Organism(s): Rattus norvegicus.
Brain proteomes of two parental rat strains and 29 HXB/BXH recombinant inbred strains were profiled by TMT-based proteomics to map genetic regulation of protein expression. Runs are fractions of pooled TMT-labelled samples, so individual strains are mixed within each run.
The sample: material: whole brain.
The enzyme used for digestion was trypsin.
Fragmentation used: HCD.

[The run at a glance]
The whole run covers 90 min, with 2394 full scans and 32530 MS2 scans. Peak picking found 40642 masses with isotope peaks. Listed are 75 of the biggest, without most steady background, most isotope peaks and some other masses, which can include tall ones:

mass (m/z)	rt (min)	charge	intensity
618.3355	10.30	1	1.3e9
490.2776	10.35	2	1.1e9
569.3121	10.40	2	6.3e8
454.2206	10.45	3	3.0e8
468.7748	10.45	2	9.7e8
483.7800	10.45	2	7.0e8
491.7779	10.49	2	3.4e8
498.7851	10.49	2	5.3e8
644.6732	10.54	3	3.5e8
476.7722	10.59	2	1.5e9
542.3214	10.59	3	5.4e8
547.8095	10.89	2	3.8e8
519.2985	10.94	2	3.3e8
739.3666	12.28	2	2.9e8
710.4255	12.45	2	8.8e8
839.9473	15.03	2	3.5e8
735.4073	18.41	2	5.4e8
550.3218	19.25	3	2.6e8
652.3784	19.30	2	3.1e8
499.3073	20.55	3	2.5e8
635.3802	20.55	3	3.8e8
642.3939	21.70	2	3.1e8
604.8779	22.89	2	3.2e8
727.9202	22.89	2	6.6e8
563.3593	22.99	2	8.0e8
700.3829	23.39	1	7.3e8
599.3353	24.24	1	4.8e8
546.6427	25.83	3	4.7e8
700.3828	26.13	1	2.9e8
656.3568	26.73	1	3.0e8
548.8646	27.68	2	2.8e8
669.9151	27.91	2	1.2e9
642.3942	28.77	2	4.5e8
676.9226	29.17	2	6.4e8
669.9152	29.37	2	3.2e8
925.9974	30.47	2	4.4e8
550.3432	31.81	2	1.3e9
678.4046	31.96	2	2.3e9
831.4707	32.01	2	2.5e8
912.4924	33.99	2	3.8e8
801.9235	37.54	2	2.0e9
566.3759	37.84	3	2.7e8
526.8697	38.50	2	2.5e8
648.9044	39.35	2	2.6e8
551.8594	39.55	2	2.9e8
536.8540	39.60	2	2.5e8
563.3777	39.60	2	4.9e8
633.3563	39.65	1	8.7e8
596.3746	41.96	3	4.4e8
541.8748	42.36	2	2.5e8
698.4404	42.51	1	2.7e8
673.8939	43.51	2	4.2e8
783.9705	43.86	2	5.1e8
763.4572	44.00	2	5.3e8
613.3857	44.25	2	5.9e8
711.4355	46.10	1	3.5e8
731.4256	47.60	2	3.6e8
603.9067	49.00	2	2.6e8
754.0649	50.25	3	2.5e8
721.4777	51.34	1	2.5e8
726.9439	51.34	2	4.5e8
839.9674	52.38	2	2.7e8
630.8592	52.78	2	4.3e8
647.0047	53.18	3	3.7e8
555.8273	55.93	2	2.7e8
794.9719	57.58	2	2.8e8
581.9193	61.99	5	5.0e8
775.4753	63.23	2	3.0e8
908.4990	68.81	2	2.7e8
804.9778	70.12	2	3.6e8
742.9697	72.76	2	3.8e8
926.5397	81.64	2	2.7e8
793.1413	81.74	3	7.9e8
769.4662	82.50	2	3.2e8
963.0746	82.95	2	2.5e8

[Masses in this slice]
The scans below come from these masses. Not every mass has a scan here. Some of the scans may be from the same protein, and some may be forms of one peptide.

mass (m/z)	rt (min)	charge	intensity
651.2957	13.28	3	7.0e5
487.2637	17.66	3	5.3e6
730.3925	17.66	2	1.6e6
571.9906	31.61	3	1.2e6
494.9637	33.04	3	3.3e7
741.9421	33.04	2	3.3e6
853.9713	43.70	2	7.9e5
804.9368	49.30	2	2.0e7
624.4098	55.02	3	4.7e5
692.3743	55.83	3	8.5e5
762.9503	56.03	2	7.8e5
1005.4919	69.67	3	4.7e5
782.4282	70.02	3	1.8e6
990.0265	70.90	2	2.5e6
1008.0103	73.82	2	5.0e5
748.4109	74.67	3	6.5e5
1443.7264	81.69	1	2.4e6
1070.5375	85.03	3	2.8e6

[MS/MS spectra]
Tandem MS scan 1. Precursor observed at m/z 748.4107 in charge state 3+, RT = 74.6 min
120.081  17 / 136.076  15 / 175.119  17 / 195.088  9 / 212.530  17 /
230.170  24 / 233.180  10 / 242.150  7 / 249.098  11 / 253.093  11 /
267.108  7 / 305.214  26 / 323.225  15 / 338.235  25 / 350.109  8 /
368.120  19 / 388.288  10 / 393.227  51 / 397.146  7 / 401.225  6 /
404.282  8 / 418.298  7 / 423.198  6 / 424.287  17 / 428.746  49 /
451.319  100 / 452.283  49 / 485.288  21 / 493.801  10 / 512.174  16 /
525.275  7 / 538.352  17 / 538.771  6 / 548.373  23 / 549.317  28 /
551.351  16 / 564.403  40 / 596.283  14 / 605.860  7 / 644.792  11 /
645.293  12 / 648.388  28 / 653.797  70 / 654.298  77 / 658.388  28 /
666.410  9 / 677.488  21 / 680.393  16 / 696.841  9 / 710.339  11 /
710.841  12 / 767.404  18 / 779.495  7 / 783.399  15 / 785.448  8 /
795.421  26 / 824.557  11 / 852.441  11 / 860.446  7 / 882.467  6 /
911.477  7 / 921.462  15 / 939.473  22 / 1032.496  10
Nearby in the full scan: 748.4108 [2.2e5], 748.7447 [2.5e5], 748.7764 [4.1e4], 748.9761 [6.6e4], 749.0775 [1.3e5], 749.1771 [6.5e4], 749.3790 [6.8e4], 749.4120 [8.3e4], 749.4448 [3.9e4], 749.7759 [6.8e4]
Call: [TMTpro]-FVEDGSHDDLFLIK[TMTpro]
Certainty: very high
Other candidates: none found
Source protein: Zinc finger CCHC domain-containing protein 7 (Zcchc7, B1WC15)
Assignments:
120.081 Imm-F
305.214 tag ion
368.120 int. HDD
397.146 int. DGSH
424.287 a1
451.319 y1
452.283 b1
538.771 b7²⁺
551.351 b2
564.403 y2
596.283 b8²⁺
644.792 b9-H2O²⁺
645.293 b9-H2O²⁺ 13C
653.797 b9²⁺
654.298 b9²⁺ 13C
677.488 y3
680.393 b3
710.339 b10²⁺
710.841 b10²⁺ 13C
795.421 b4
824.557 y4
852.441 b5
911.477 a6
921.462 b6-H2O
939.473 b6
Apparently also in the isolation window: [TMTpro]-TLEHALQLAGQLQSK[TMTpro]/3 at m/z 749.11, with y2 538.352, b3 648.388, y3 666.410, y4 779.495, b4 785.448

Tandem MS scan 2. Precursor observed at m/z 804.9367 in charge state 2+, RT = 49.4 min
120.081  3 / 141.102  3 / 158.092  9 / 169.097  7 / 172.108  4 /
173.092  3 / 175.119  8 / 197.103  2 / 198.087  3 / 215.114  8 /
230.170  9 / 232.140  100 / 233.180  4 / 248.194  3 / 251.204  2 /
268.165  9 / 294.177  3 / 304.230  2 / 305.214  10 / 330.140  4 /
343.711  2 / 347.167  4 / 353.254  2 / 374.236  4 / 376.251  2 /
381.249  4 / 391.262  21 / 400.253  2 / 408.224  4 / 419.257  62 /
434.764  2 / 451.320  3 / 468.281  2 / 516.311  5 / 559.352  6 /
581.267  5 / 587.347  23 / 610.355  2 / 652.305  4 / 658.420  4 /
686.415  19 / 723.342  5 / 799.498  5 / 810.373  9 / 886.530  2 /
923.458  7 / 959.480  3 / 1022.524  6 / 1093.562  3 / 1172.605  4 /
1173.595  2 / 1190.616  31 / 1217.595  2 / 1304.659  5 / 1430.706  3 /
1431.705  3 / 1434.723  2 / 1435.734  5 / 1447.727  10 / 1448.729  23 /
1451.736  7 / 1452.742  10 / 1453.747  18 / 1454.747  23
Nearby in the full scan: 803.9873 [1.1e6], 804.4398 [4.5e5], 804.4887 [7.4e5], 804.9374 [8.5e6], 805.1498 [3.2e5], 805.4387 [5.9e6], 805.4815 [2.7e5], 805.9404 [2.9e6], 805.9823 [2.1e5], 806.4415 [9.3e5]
Call: [TMTpro]-NPAVLSAASFDGR
Certainty: very high
Other candidates: none found
Source protein: Protein transport protein Sec31A (Sec31a, Q9Z2Q1)
Assignments:
120.081 Imm-F
141.102 int. PA-CO
158.092 y1-NH3
169.097 int. PA
175.119 y1
215.114 y2-NH3
232.140 y2
268.165 int. PAV
305.214 tag ion
330.140 y3-NH3
347.167 y3
381.249 int. PAVL
391.262 a1
419.257 b1
468.281 int. PAVLS
516.311 b2
559.352 a3
581.267 y5
587.347 b3
652.305 y6
658.420 a4
686.415 b4
723.342 y7
799.498 b5
810.373 y8
886.530 b6
923.458 y9
1022.524 y10
1093.562 y11
1172.605 y12-H2O
1173.595 y12-NH3
1190.616 y12

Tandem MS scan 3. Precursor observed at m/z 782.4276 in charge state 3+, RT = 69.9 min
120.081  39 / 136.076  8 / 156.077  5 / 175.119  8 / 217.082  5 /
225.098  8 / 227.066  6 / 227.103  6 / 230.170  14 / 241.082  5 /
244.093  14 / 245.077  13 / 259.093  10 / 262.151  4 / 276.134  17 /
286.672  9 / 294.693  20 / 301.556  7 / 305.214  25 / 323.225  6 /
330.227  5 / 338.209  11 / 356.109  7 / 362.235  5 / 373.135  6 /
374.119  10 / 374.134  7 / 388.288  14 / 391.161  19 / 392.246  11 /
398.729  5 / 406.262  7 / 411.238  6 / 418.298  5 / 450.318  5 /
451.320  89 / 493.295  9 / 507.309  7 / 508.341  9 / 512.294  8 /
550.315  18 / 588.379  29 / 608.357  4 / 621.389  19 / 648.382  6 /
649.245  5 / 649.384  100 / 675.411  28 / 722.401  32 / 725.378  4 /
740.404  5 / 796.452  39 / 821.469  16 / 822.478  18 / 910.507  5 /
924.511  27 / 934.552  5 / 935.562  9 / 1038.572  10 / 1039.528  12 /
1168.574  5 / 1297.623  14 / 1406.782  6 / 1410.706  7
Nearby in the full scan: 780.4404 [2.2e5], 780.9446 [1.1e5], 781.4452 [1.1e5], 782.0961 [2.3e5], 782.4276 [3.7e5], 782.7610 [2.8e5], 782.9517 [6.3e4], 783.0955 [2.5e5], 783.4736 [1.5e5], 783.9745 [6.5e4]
Call: [TMTpro]-STGVFQDEELLFSHK[TMTpro]
Certainty: very high
Other candidates: none found
Source protein: WASH complex subunit 2 (Washc2, Q80X08)
Assignments:
120.081 Imm-F
217.082 int. DE-CO
225.098 int. SH
227.066 int. DE-H2O
241.082 int. EE-H2O
244.093 int. QD
245.077 int. DE
259.093 int. EE
276.134 int. FQ
294.693 y2²⁺
305.214 tag ion
338.209 y3²⁺
356.109 int. DEE-H2O
373.135 int. QDE
374.119 int. DEE
391.161 int. FQD
392.246 b1
451.320 y1
493.295 b2
550.315 b3
588.379 y2
621.389 a4
649.384 b4
675.411 y3
796.452 b5
822.478 y4
924.511 b6
935.562 y5
1039.528 b7
1168.574 b8
1297.623 b9
1410.706 b10

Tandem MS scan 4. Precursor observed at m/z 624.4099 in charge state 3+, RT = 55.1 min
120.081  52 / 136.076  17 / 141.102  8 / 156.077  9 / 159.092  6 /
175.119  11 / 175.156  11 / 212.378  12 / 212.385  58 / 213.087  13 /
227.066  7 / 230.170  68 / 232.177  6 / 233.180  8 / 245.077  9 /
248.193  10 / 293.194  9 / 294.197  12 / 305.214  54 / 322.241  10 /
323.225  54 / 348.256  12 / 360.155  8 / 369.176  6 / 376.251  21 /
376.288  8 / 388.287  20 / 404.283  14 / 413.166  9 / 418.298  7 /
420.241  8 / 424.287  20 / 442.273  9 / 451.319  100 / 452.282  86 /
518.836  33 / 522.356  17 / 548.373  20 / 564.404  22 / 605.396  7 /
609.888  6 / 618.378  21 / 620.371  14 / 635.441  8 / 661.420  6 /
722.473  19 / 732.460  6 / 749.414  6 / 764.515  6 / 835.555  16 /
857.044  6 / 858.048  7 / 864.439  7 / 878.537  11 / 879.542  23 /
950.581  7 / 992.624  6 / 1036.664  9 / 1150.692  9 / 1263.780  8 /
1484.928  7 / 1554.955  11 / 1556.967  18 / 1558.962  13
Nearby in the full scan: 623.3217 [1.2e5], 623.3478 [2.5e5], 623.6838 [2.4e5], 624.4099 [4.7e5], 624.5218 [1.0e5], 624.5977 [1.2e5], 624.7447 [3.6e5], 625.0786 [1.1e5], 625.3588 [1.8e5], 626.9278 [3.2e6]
Call: [TMTpro]-AK[TMTpro]LDISAIK[TMTpro]
Certainty: very high
Other candidates: none found
Source protein: Inactive phospholipase C-like protein 1 (Plcl1, Q62688)
Assignments:
305.214 tag ion
348.256 a1
376.251 b1
451.319 y1
518.836 b4²⁺
564.404 y2
609.888 b6-H2O²⁺
635.441 y3
661.420 int. K[TMTpro]LD
722.473 y4
835.555 y5
950.581 y6
1036.664 b4

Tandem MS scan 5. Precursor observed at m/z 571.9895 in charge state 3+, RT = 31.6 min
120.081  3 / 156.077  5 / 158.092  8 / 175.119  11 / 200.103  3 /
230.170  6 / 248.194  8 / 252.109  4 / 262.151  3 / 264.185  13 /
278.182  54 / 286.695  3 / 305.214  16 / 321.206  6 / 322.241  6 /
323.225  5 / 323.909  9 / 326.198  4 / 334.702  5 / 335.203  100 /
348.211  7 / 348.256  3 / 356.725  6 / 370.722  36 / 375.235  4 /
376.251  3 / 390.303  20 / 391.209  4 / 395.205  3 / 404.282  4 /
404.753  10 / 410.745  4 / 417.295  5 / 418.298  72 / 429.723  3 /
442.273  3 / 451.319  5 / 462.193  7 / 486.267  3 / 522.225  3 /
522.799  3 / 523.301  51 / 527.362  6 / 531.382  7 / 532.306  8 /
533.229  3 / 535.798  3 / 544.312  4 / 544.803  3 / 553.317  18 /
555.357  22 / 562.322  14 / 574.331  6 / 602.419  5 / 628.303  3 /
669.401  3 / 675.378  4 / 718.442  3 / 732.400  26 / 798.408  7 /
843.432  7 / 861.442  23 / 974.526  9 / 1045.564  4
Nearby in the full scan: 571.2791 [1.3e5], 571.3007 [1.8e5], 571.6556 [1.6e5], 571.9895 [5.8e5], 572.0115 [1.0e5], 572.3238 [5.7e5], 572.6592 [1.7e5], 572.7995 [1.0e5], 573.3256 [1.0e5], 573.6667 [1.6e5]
Call: [TMTpro]-LHNAIEGTAQLSR
Certainty: very high
Other candidates: none found
Source protein: H/ACA ribonucleoprotein complex subunit DKC1 (Dkc1, P40615)
Assignments:
158.092 y1-NH3
175.119 y1
200.103 int. AQ
252.109 int. HN
262.151 y2
278.182 b2²⁺
305.214 tag ion
326.198 b3-H2O²⁺
335.203 b3²⁺
370.722 b4²⁺
375.235 y3
390.303 a1
418.298 b1
486.267 y4-NH3
527.362 a2
555.357 b2
574.331 y5
669.401 b3
675.378 y6
732.400 y7
843.432 y8-H2O
861.442 y8
974.526 y9
1045.564 y10

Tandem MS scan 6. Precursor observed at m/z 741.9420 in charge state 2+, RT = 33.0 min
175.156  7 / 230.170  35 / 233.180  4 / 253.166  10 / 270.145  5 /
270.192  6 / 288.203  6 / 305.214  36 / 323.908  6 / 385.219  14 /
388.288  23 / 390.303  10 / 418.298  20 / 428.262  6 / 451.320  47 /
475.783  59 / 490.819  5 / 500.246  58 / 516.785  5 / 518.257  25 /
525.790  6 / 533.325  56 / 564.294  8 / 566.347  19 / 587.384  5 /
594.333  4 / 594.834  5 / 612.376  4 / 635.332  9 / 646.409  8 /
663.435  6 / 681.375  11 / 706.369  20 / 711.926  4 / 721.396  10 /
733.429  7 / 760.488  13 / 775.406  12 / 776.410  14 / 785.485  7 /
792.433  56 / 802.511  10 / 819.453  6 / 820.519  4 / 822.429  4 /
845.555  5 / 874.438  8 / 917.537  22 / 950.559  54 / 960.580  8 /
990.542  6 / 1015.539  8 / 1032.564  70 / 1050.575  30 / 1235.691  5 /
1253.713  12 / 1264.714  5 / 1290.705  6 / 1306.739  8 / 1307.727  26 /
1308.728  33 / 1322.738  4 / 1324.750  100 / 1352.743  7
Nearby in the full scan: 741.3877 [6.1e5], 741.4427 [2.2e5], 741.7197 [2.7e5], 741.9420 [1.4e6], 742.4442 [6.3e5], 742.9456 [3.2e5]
Call: [TMTpro]-LDLRDDK[TMTpro]
Certainty: very high
Other candidates: none found
Source protein: Ras-related C3 botulinum toxin substrate 1 (Rac1, Q6RUV5)
Assignments:
305.214 tag ion
385.219 int. DLR
390.303 a1
418.298 b1
451.320 y1
475.783 y5²⁺
500.246 int. DLRD
516.785 b6²⁺
533.325 b2
566.347 y2
646.409 b3
681.375 y3
733.429 prec-NH3²⁺
785.485 b4-NH3
802.511 b4
917.537 b5
950.559 y5
1015.539 b6-NH3
1032.564 b6

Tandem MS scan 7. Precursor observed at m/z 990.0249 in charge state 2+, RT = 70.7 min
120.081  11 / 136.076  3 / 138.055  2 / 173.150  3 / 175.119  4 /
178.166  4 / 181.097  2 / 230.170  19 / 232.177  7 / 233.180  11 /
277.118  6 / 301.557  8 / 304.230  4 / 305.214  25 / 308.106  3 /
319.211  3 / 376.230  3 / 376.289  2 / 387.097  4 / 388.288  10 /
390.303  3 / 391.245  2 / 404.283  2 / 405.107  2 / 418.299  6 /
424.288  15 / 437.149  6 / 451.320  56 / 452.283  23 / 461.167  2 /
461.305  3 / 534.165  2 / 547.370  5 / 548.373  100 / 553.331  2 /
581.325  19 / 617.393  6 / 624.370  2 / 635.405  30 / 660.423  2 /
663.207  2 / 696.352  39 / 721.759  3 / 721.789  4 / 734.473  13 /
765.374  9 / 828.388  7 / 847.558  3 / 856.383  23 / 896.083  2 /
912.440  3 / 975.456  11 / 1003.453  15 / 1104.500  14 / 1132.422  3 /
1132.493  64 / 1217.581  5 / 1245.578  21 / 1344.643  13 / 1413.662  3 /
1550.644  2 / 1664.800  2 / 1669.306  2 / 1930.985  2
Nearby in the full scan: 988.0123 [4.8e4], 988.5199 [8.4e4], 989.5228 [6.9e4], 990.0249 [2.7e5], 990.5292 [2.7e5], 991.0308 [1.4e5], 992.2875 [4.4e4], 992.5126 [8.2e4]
Call: [TMTpro]-FEDC[Carbamidomethyl]FEIVSPK[TMTpro]
Certainty: very high
Other candidates: none found
Source protein: Guanylate cyclase soluble subunit alpha-2 (Gucy1a2, Q9WVI4)
Assignments:
120.081 Imm-F
277.118 int. FE
305.214 tag ion
308.106 int. C[Carbamidomethyl]F
387.097 int. EDC[Carbamidomethyl]-H2O
405.107 int. EDC[Carbamidomethyl]
437.149 int. C[Carbamidomethyl]FE
451.320 y1
452.283 b1
548.373 y2
553.331 a2
581.325 b2
617.393 y3-H2O
635.405 y3
696.352 b3
734.473 y4
828.388 a4
847.558 y5
856.383 b4
975.456 a5
1003.453 b5
1104.500 a6
1132.493 b6
1217.581 a7
1245.578 b7
1344.643 b8
1413.662 b9-H2O

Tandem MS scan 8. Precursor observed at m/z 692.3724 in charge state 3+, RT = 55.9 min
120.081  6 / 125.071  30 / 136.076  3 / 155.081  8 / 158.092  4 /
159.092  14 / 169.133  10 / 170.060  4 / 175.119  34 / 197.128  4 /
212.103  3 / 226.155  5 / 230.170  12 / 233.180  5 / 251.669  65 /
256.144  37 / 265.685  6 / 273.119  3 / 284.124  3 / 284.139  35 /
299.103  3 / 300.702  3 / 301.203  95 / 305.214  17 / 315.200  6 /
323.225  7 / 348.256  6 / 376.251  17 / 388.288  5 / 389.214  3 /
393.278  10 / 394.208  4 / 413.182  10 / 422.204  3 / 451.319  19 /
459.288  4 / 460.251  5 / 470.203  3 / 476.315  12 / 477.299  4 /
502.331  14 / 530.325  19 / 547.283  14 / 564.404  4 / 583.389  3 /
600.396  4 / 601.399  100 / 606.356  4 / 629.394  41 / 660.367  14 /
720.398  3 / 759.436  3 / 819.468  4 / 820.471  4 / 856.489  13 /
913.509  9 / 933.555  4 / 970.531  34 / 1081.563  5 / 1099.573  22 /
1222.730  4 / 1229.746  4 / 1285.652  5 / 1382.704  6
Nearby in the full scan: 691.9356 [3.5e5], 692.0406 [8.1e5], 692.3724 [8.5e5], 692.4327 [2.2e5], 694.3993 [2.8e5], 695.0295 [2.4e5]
Call: [TMTpro]-AM[Oxidation]AVPWEGGPVLSAVDR
Certainty: high
Other candidates: none found
Source protein: WASH complex subunit 2 (Washc2, Q80X08)
Assignments:
158.092 y1-NH3
159.092 Imm-W
175.119 y1
212.103 int. GGP
273.119 y2-NH3
305.214 tag ion
348.256 a1
376.251 b1
389.214 y3
413.182 int. PWE
459.288 b2-CH4SO
460.251 y4
470.203 int. PWEG
530.325 b3-CH4SO
547.283 y5
629.394 b4-CH4SO
660.367 y6
759.436 y7
856.489 y8
913.509 y9
970.531 y10
1081.563 y11-H2O
1099.573 y11
1285.652 y12
1382.704 y13

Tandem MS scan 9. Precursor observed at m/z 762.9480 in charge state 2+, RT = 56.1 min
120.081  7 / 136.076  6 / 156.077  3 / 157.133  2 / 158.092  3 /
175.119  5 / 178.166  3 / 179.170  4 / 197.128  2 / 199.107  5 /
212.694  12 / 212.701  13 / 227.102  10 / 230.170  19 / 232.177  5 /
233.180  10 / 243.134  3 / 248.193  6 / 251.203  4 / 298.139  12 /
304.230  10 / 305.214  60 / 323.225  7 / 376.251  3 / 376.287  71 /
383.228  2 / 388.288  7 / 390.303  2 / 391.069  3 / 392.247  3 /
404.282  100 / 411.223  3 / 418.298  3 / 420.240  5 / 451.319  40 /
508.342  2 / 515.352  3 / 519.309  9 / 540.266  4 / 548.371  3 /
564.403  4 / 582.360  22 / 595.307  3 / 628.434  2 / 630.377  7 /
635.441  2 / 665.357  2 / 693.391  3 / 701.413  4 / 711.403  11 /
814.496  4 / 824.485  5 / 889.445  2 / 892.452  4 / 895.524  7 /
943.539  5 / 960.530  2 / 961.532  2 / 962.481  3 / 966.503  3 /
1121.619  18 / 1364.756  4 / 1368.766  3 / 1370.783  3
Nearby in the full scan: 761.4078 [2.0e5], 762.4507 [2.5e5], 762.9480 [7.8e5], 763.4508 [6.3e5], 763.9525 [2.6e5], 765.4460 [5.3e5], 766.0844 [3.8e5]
Call: [TMTpro]-VPEALEMK[TMTpro]
Certainty: very high
Other candidates: none found
Source protein: Gamma-aminobutyric acid receptor subunit alpha-3 (Gabra3, P20236)
Assignments:
199.107 int. PE-CO
227.102 int. PE
243.134 int. LE
298.139 int. PEA
305.214 tag ion
376.287 a1
404.282 b1
411.223 int. PEAL
451.319 y1
540.266 int. PEALE
582.360 y2
630.377 b3
693.391 y3-H2O
701.413 b4
711.403 y3
814.496 b5
824.485 y4
895.524 y5
943.539 b6
1121.619 y7

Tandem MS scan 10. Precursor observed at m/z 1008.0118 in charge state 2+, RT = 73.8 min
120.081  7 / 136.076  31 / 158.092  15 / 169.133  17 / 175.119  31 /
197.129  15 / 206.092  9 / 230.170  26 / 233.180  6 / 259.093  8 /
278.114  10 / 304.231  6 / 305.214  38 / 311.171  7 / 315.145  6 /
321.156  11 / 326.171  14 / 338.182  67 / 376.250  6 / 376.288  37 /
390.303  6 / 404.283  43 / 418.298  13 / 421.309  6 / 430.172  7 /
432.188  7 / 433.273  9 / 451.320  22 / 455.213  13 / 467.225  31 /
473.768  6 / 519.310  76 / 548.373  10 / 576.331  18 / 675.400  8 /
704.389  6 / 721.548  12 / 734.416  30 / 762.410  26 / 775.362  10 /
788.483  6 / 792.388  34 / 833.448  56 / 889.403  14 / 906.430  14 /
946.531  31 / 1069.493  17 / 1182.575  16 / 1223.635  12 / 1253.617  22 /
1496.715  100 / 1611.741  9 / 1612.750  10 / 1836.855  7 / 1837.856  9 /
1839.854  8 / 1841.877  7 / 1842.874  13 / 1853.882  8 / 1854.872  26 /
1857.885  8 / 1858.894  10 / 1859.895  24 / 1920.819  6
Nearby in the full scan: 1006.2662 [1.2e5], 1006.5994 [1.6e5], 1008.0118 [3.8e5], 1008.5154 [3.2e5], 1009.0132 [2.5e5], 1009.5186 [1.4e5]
Call: [TMTpro]-VDGWAIYNPVEEYR
Certainty: very high
Other candidates: none found
Source protein: Myotubularin (Mtm1, Q6AXQ4)
Assignments:
136.076 Imm-Y
158.092 y1-NH3
169.133 int. PV-CO
175.119 y1
197.129 int. PV
259.093 int. EE
278.114 int. YN
305.214 tag ion
311.171 int. NPV
315.145 int. GWA
321.156 y2-NH3
326.171 int. PVE
338.182 y2
376.288 a1
404.283 b1
430.172 int. DGWA
455.213 int. PVEE
467.225 y3
519.310 b2
576.331 b3
734.416 a4
762.410 b4
775.362 y6-NH3
792.388 y6
833.448 b5
889.403 y7-NH3
906.430 y7
946.531 b6
1069.493 y8
1182.575 y9
1223.635 b8
1253.617 y10
1496.715 y12
1611.741 y13
1612.750 y13 13C

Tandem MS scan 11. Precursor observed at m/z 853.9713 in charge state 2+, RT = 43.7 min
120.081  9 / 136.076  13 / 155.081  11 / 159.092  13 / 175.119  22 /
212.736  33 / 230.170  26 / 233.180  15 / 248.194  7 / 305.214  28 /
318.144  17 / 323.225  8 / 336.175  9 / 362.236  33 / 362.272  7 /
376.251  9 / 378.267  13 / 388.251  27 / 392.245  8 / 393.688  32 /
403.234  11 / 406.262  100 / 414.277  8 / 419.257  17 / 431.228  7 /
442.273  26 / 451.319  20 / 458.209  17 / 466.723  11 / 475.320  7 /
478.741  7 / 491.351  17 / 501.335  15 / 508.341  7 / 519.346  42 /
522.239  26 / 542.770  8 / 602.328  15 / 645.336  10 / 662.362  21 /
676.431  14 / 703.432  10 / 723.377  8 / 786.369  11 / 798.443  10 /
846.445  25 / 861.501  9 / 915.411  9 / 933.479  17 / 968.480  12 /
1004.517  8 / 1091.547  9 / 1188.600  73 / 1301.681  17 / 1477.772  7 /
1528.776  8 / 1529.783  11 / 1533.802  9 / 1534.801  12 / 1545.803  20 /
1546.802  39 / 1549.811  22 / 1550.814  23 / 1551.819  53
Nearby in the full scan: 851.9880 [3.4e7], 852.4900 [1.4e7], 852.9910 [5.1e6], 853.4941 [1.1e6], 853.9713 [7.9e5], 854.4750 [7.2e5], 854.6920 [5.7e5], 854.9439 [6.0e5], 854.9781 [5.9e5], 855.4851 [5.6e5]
Call: [TMTpro]-TLPSASPSPGYLGR
Certainty: very high
Other candidates: none found
Source protein: Alpha-1B adrenergic receptor (Adra1b, P15823)
Assignments:
136.076 Imm-Y
175.119 y1
305.214 tag ion
318.144 int. PGY
378.267 a1
406.262 b1
431.228 int. PGYL
491.351 a2
501.335 b2-H2O
519.346 b2
645.336 y6-NH3
662.362 y6
703.432 b4
846.445 y8
861.501 b6
933.479 y9
1004.517 y10
1091.547 y11
1188.600 y12
1301.681 y13

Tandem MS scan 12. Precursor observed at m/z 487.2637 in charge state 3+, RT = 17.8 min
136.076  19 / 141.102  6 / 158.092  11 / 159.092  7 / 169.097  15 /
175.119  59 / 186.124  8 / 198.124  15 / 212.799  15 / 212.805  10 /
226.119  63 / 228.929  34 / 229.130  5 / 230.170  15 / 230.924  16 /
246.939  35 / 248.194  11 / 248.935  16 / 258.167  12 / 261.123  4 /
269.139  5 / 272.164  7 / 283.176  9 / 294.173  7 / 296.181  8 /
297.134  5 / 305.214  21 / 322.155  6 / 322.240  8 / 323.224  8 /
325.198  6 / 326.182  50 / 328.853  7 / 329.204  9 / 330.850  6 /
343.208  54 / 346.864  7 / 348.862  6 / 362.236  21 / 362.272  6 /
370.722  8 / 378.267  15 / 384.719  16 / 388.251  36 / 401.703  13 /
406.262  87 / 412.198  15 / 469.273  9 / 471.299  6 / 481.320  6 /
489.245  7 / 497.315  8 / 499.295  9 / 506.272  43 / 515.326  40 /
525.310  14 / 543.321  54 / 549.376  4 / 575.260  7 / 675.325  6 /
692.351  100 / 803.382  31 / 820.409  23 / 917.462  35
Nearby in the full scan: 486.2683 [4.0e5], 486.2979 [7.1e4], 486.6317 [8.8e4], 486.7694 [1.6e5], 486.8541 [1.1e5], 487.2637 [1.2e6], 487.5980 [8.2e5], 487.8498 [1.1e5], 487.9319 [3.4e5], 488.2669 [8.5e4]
Call: [TMTpro]-THPQWYPAR
Certainty: very high
Other candidates: none found
Source protein: Very-long-chain enoyl-CoA reductase (Tecr, Q64232)
Assignments:
136.076 Imm-Y
141.102 int. PA-CO
158.092 y1-NH3
159.092 Imm-W
169.097 int. PA
175.119 y1
198.124 int. PQ-CO
226.119 int. PQ
229.130 y2-NH3
261.123 int. YP
272.164 b2²⁺
305.214 tag ion
325.198 y3-H2O
326.182 y3-NH3
343.208 y3
378.267 a1
384.719 b4²⁺
406.262 b1
412.198 int. PQW
489.245 y4-NH3
506.272 y4
515.326 a2
525.310 b2-H2O
543.321 b2
575.260 int. PQWY
675.325 y5-NH3
692.351 y5
803.382 y6-NH3
820.409 y6
917.462 y7

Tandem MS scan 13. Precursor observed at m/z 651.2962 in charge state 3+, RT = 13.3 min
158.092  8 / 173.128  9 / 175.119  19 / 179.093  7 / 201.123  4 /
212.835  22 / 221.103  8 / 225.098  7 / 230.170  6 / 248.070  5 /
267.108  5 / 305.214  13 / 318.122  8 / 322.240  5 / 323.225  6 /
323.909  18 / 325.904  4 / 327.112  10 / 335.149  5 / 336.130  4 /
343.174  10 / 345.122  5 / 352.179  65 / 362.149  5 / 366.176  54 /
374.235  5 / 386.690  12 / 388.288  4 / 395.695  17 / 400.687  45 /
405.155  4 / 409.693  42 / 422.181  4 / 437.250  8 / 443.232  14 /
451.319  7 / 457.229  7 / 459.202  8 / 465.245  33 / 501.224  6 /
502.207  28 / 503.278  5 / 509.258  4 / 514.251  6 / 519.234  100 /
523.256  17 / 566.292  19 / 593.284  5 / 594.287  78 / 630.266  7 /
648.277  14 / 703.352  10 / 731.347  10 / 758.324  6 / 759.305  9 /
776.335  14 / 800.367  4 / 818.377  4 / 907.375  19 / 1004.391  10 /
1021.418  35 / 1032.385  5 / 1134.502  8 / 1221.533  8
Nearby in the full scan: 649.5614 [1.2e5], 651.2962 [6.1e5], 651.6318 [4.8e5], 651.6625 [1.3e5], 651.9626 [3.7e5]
Call: [TMTpro]-C[Carbamidomethyl]EHSINMQEPSC[Carbamidomethyl]R
Certainty: very high
Other candidates: none found
Source protein: Transmembrane protein with EGF-like and two follistatin-like domains 2 (Tmeff2, A0A8I6GGQ4)
Assignments:
158.092 y1-NH3
173.128 int. SI-CO
175.119 y1
201.123 int. SI
225.098 int. HS
248.070 int. SC[Carbamidomethyl]
267.108 int. EH
305.214 tag ion
318.122 y2-NH3
327.112 int. PSC[Carbamidomethyl]-H2O
335.149 y2
345.122 int. PSC[Carbamidomethyl]
366.176 b3²⁺
400.687 b4-H2O²⁺
405.155 y3-NH3
409.693 b4²⁺
422.181 y3
437.250 a1
457.229 b5-H2O²⁺
465.245 b1
501.224 y4-H2O
502.207 y4-NH3
514.251 b6-H2O²⁺
519.234 y4
523.256 b6²⁺
566.292 a2
594.287 b2
630.266 y5-H2O
648.277 y5
703.352 a3
731.347 b3
758.324 y6-H2O
759.305 y6-NH3
776.335 y6
800.367 b4-H2O
818.377 b4
907.375 y7
1004.391 y8-NH3
1021.418 y8
1134.502 y9
1221.533 y10

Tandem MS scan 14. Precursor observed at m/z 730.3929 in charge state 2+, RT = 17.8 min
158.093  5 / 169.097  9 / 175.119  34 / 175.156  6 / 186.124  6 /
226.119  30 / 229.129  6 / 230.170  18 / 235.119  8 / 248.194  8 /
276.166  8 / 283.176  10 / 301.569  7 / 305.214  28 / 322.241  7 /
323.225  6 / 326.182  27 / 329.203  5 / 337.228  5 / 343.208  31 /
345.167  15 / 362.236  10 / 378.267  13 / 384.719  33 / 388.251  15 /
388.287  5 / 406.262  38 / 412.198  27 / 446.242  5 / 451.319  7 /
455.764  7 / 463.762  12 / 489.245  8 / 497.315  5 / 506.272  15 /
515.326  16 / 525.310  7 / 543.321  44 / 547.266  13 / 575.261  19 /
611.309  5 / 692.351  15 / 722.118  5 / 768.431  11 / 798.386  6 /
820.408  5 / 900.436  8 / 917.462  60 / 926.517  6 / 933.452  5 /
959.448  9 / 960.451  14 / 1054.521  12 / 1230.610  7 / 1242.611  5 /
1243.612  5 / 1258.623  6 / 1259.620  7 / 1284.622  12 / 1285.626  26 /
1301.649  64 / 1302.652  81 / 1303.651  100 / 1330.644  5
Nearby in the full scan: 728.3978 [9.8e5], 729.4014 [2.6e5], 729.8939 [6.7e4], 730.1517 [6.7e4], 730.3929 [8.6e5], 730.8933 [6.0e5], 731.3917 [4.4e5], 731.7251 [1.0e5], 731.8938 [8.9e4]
Same neutral mass as scan 12, in a different charge state and at about the same time. Shared peaks include scan 12's b2, b4²⁺, y1, y3, y4, y5, y6 and y7.
Call: [TMTpro]-THPQWYPAR
Certainty: very high
Other candidates: none found
Source protein: Very-long-chain enoyl-CoA reductase (Tecr, Q64232)
Assignments:
158.093 y1-NH3
175.119 y1
229.129 y2-NH3
305.214 tag ion
326.182 y3-NH3
343.208 y3
378.267 a1
384.719 b4²⁺
406.262 b1
412.198 int. PQW
489.245 y4-NH3
506.272 y4
515.326 a2
525.310 b2-H2O
543.321 b2
575.261 int. PQWY
692.351 y5
768.431 b4
820.408 y6
900.436 y7-NH3
917.462 y7
1054.521 y8

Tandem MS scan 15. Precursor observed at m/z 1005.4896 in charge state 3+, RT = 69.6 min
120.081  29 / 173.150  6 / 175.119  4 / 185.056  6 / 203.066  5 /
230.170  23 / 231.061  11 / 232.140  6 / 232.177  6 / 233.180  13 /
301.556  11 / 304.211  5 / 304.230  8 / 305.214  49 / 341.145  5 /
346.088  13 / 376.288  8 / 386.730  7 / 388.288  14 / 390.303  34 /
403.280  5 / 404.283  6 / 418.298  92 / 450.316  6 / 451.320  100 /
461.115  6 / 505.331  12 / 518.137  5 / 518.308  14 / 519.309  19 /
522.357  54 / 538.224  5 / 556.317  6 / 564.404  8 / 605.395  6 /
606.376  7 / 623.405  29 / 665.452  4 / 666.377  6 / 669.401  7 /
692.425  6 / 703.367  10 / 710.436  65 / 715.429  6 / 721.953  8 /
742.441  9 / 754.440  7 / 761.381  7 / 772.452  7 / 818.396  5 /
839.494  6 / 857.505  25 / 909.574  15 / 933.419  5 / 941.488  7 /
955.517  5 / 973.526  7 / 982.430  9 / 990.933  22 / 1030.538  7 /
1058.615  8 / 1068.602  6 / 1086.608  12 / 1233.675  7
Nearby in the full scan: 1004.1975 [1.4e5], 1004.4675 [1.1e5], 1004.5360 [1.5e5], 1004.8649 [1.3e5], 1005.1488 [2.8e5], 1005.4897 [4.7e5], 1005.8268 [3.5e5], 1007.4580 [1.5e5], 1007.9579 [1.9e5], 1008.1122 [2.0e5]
Call: [TMTpro]-LSM[Oxidation]PSGGSLFGDDDDDDLFSTAK[TMTpro]
Certainty: high
Other candidates: none found
Source protein: WASH complex subunit 2 (Washc2, Q80X08)
Assignments:
120.081 Imm-F
203.066 int. DD-CO
231.061 int. DD
305.214 tag ion
346.088 int. DDD
390.303 a1
418.298 b1
451.320 y1
461.115 int. DDDD
505.331 b2
522.357 y2
605.395 y3-H2O
606.376 y3-NH3
623.405 y3
692.425 y4-H2O
710.436 y4
772.452 b5-CH4SO
839.494 y5-H2O
857.505 y5
973.526 b8-CH4SO
1086.608 b9-CH4SO
1233.675 b10-CH4SO

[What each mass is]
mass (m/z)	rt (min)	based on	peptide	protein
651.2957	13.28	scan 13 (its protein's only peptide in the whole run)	[TMTpro]-C[Carbamidomethyl]EHSINMQEPSC[Carbamidomethyl]R	Tmeff2 (rests on one peptide)
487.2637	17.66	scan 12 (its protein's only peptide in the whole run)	[TMTpro]-THPQWYPAR	Tecr (rests on one peptide)
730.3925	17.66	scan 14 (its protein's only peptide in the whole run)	[TMTpro]-THPQWYPAR	Tecr (rests on one peptide)
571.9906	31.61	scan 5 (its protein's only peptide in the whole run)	[TMTpro]-LHNAIEGTAQLSR	Dkc1 (rests on one peptide)
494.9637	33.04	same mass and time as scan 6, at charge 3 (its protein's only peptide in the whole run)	[TMTpro]-LDLRDDK[TMTpro]	Rac1 (rests on one peptide)
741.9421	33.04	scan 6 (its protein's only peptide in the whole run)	[TMTpro]-LDLRDDK[TMTpro]	Rac1 (rests on one peptide)
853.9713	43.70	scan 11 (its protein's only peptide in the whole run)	[TMTpro]-TLPSASPSPGYLGR	Adra1b (rests on one peptide)
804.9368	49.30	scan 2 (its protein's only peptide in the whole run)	[TMTpro]-NPAVLSAASFDGR	Sec31a (rests on one peptide)
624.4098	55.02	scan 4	[TMTpro]-AK[TMTpro]LDISAIK[TMTpro]	Plcl1
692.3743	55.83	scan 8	[TMTpro]-AM[Oxidation]AVPWEGGPVLSAVDR	Washc2
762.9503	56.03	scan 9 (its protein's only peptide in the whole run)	[TMTpro]-VPEALEMK[TMTpro]	Gabra3 (rests on one peptide)
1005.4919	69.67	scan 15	[TMTpro]-LSM[Oxidation]PSGGSLFGDDDDDDLFSTAK[TMTpro]	Washc2
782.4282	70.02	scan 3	[TMTpro]-STGVFQDEELLFSHK[TMTpro]	Washc2
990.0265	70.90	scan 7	[TMTpro]-FEDC[Carbamidomethyl]FEIVSPK[TMTpro]	Gucy1a2
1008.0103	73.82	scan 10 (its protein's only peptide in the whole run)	[TMTpro]-VDGWAIYNPVEEYR	Mtm1 (rests on one peptide)
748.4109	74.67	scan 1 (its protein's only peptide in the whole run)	[TMTpro]-FVEDGSHDDLFLIK[TMTpro]	Zcchc7 (rests on one peptide)
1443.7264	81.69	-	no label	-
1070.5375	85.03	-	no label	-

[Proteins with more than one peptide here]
- Scans 3, 8 and 15: 3 peptides of WASH complex subunit 2 (Washc2, Q80X08). These scans cover residues 829-843, 863-885 and 1085-1101 of its 1328 residues.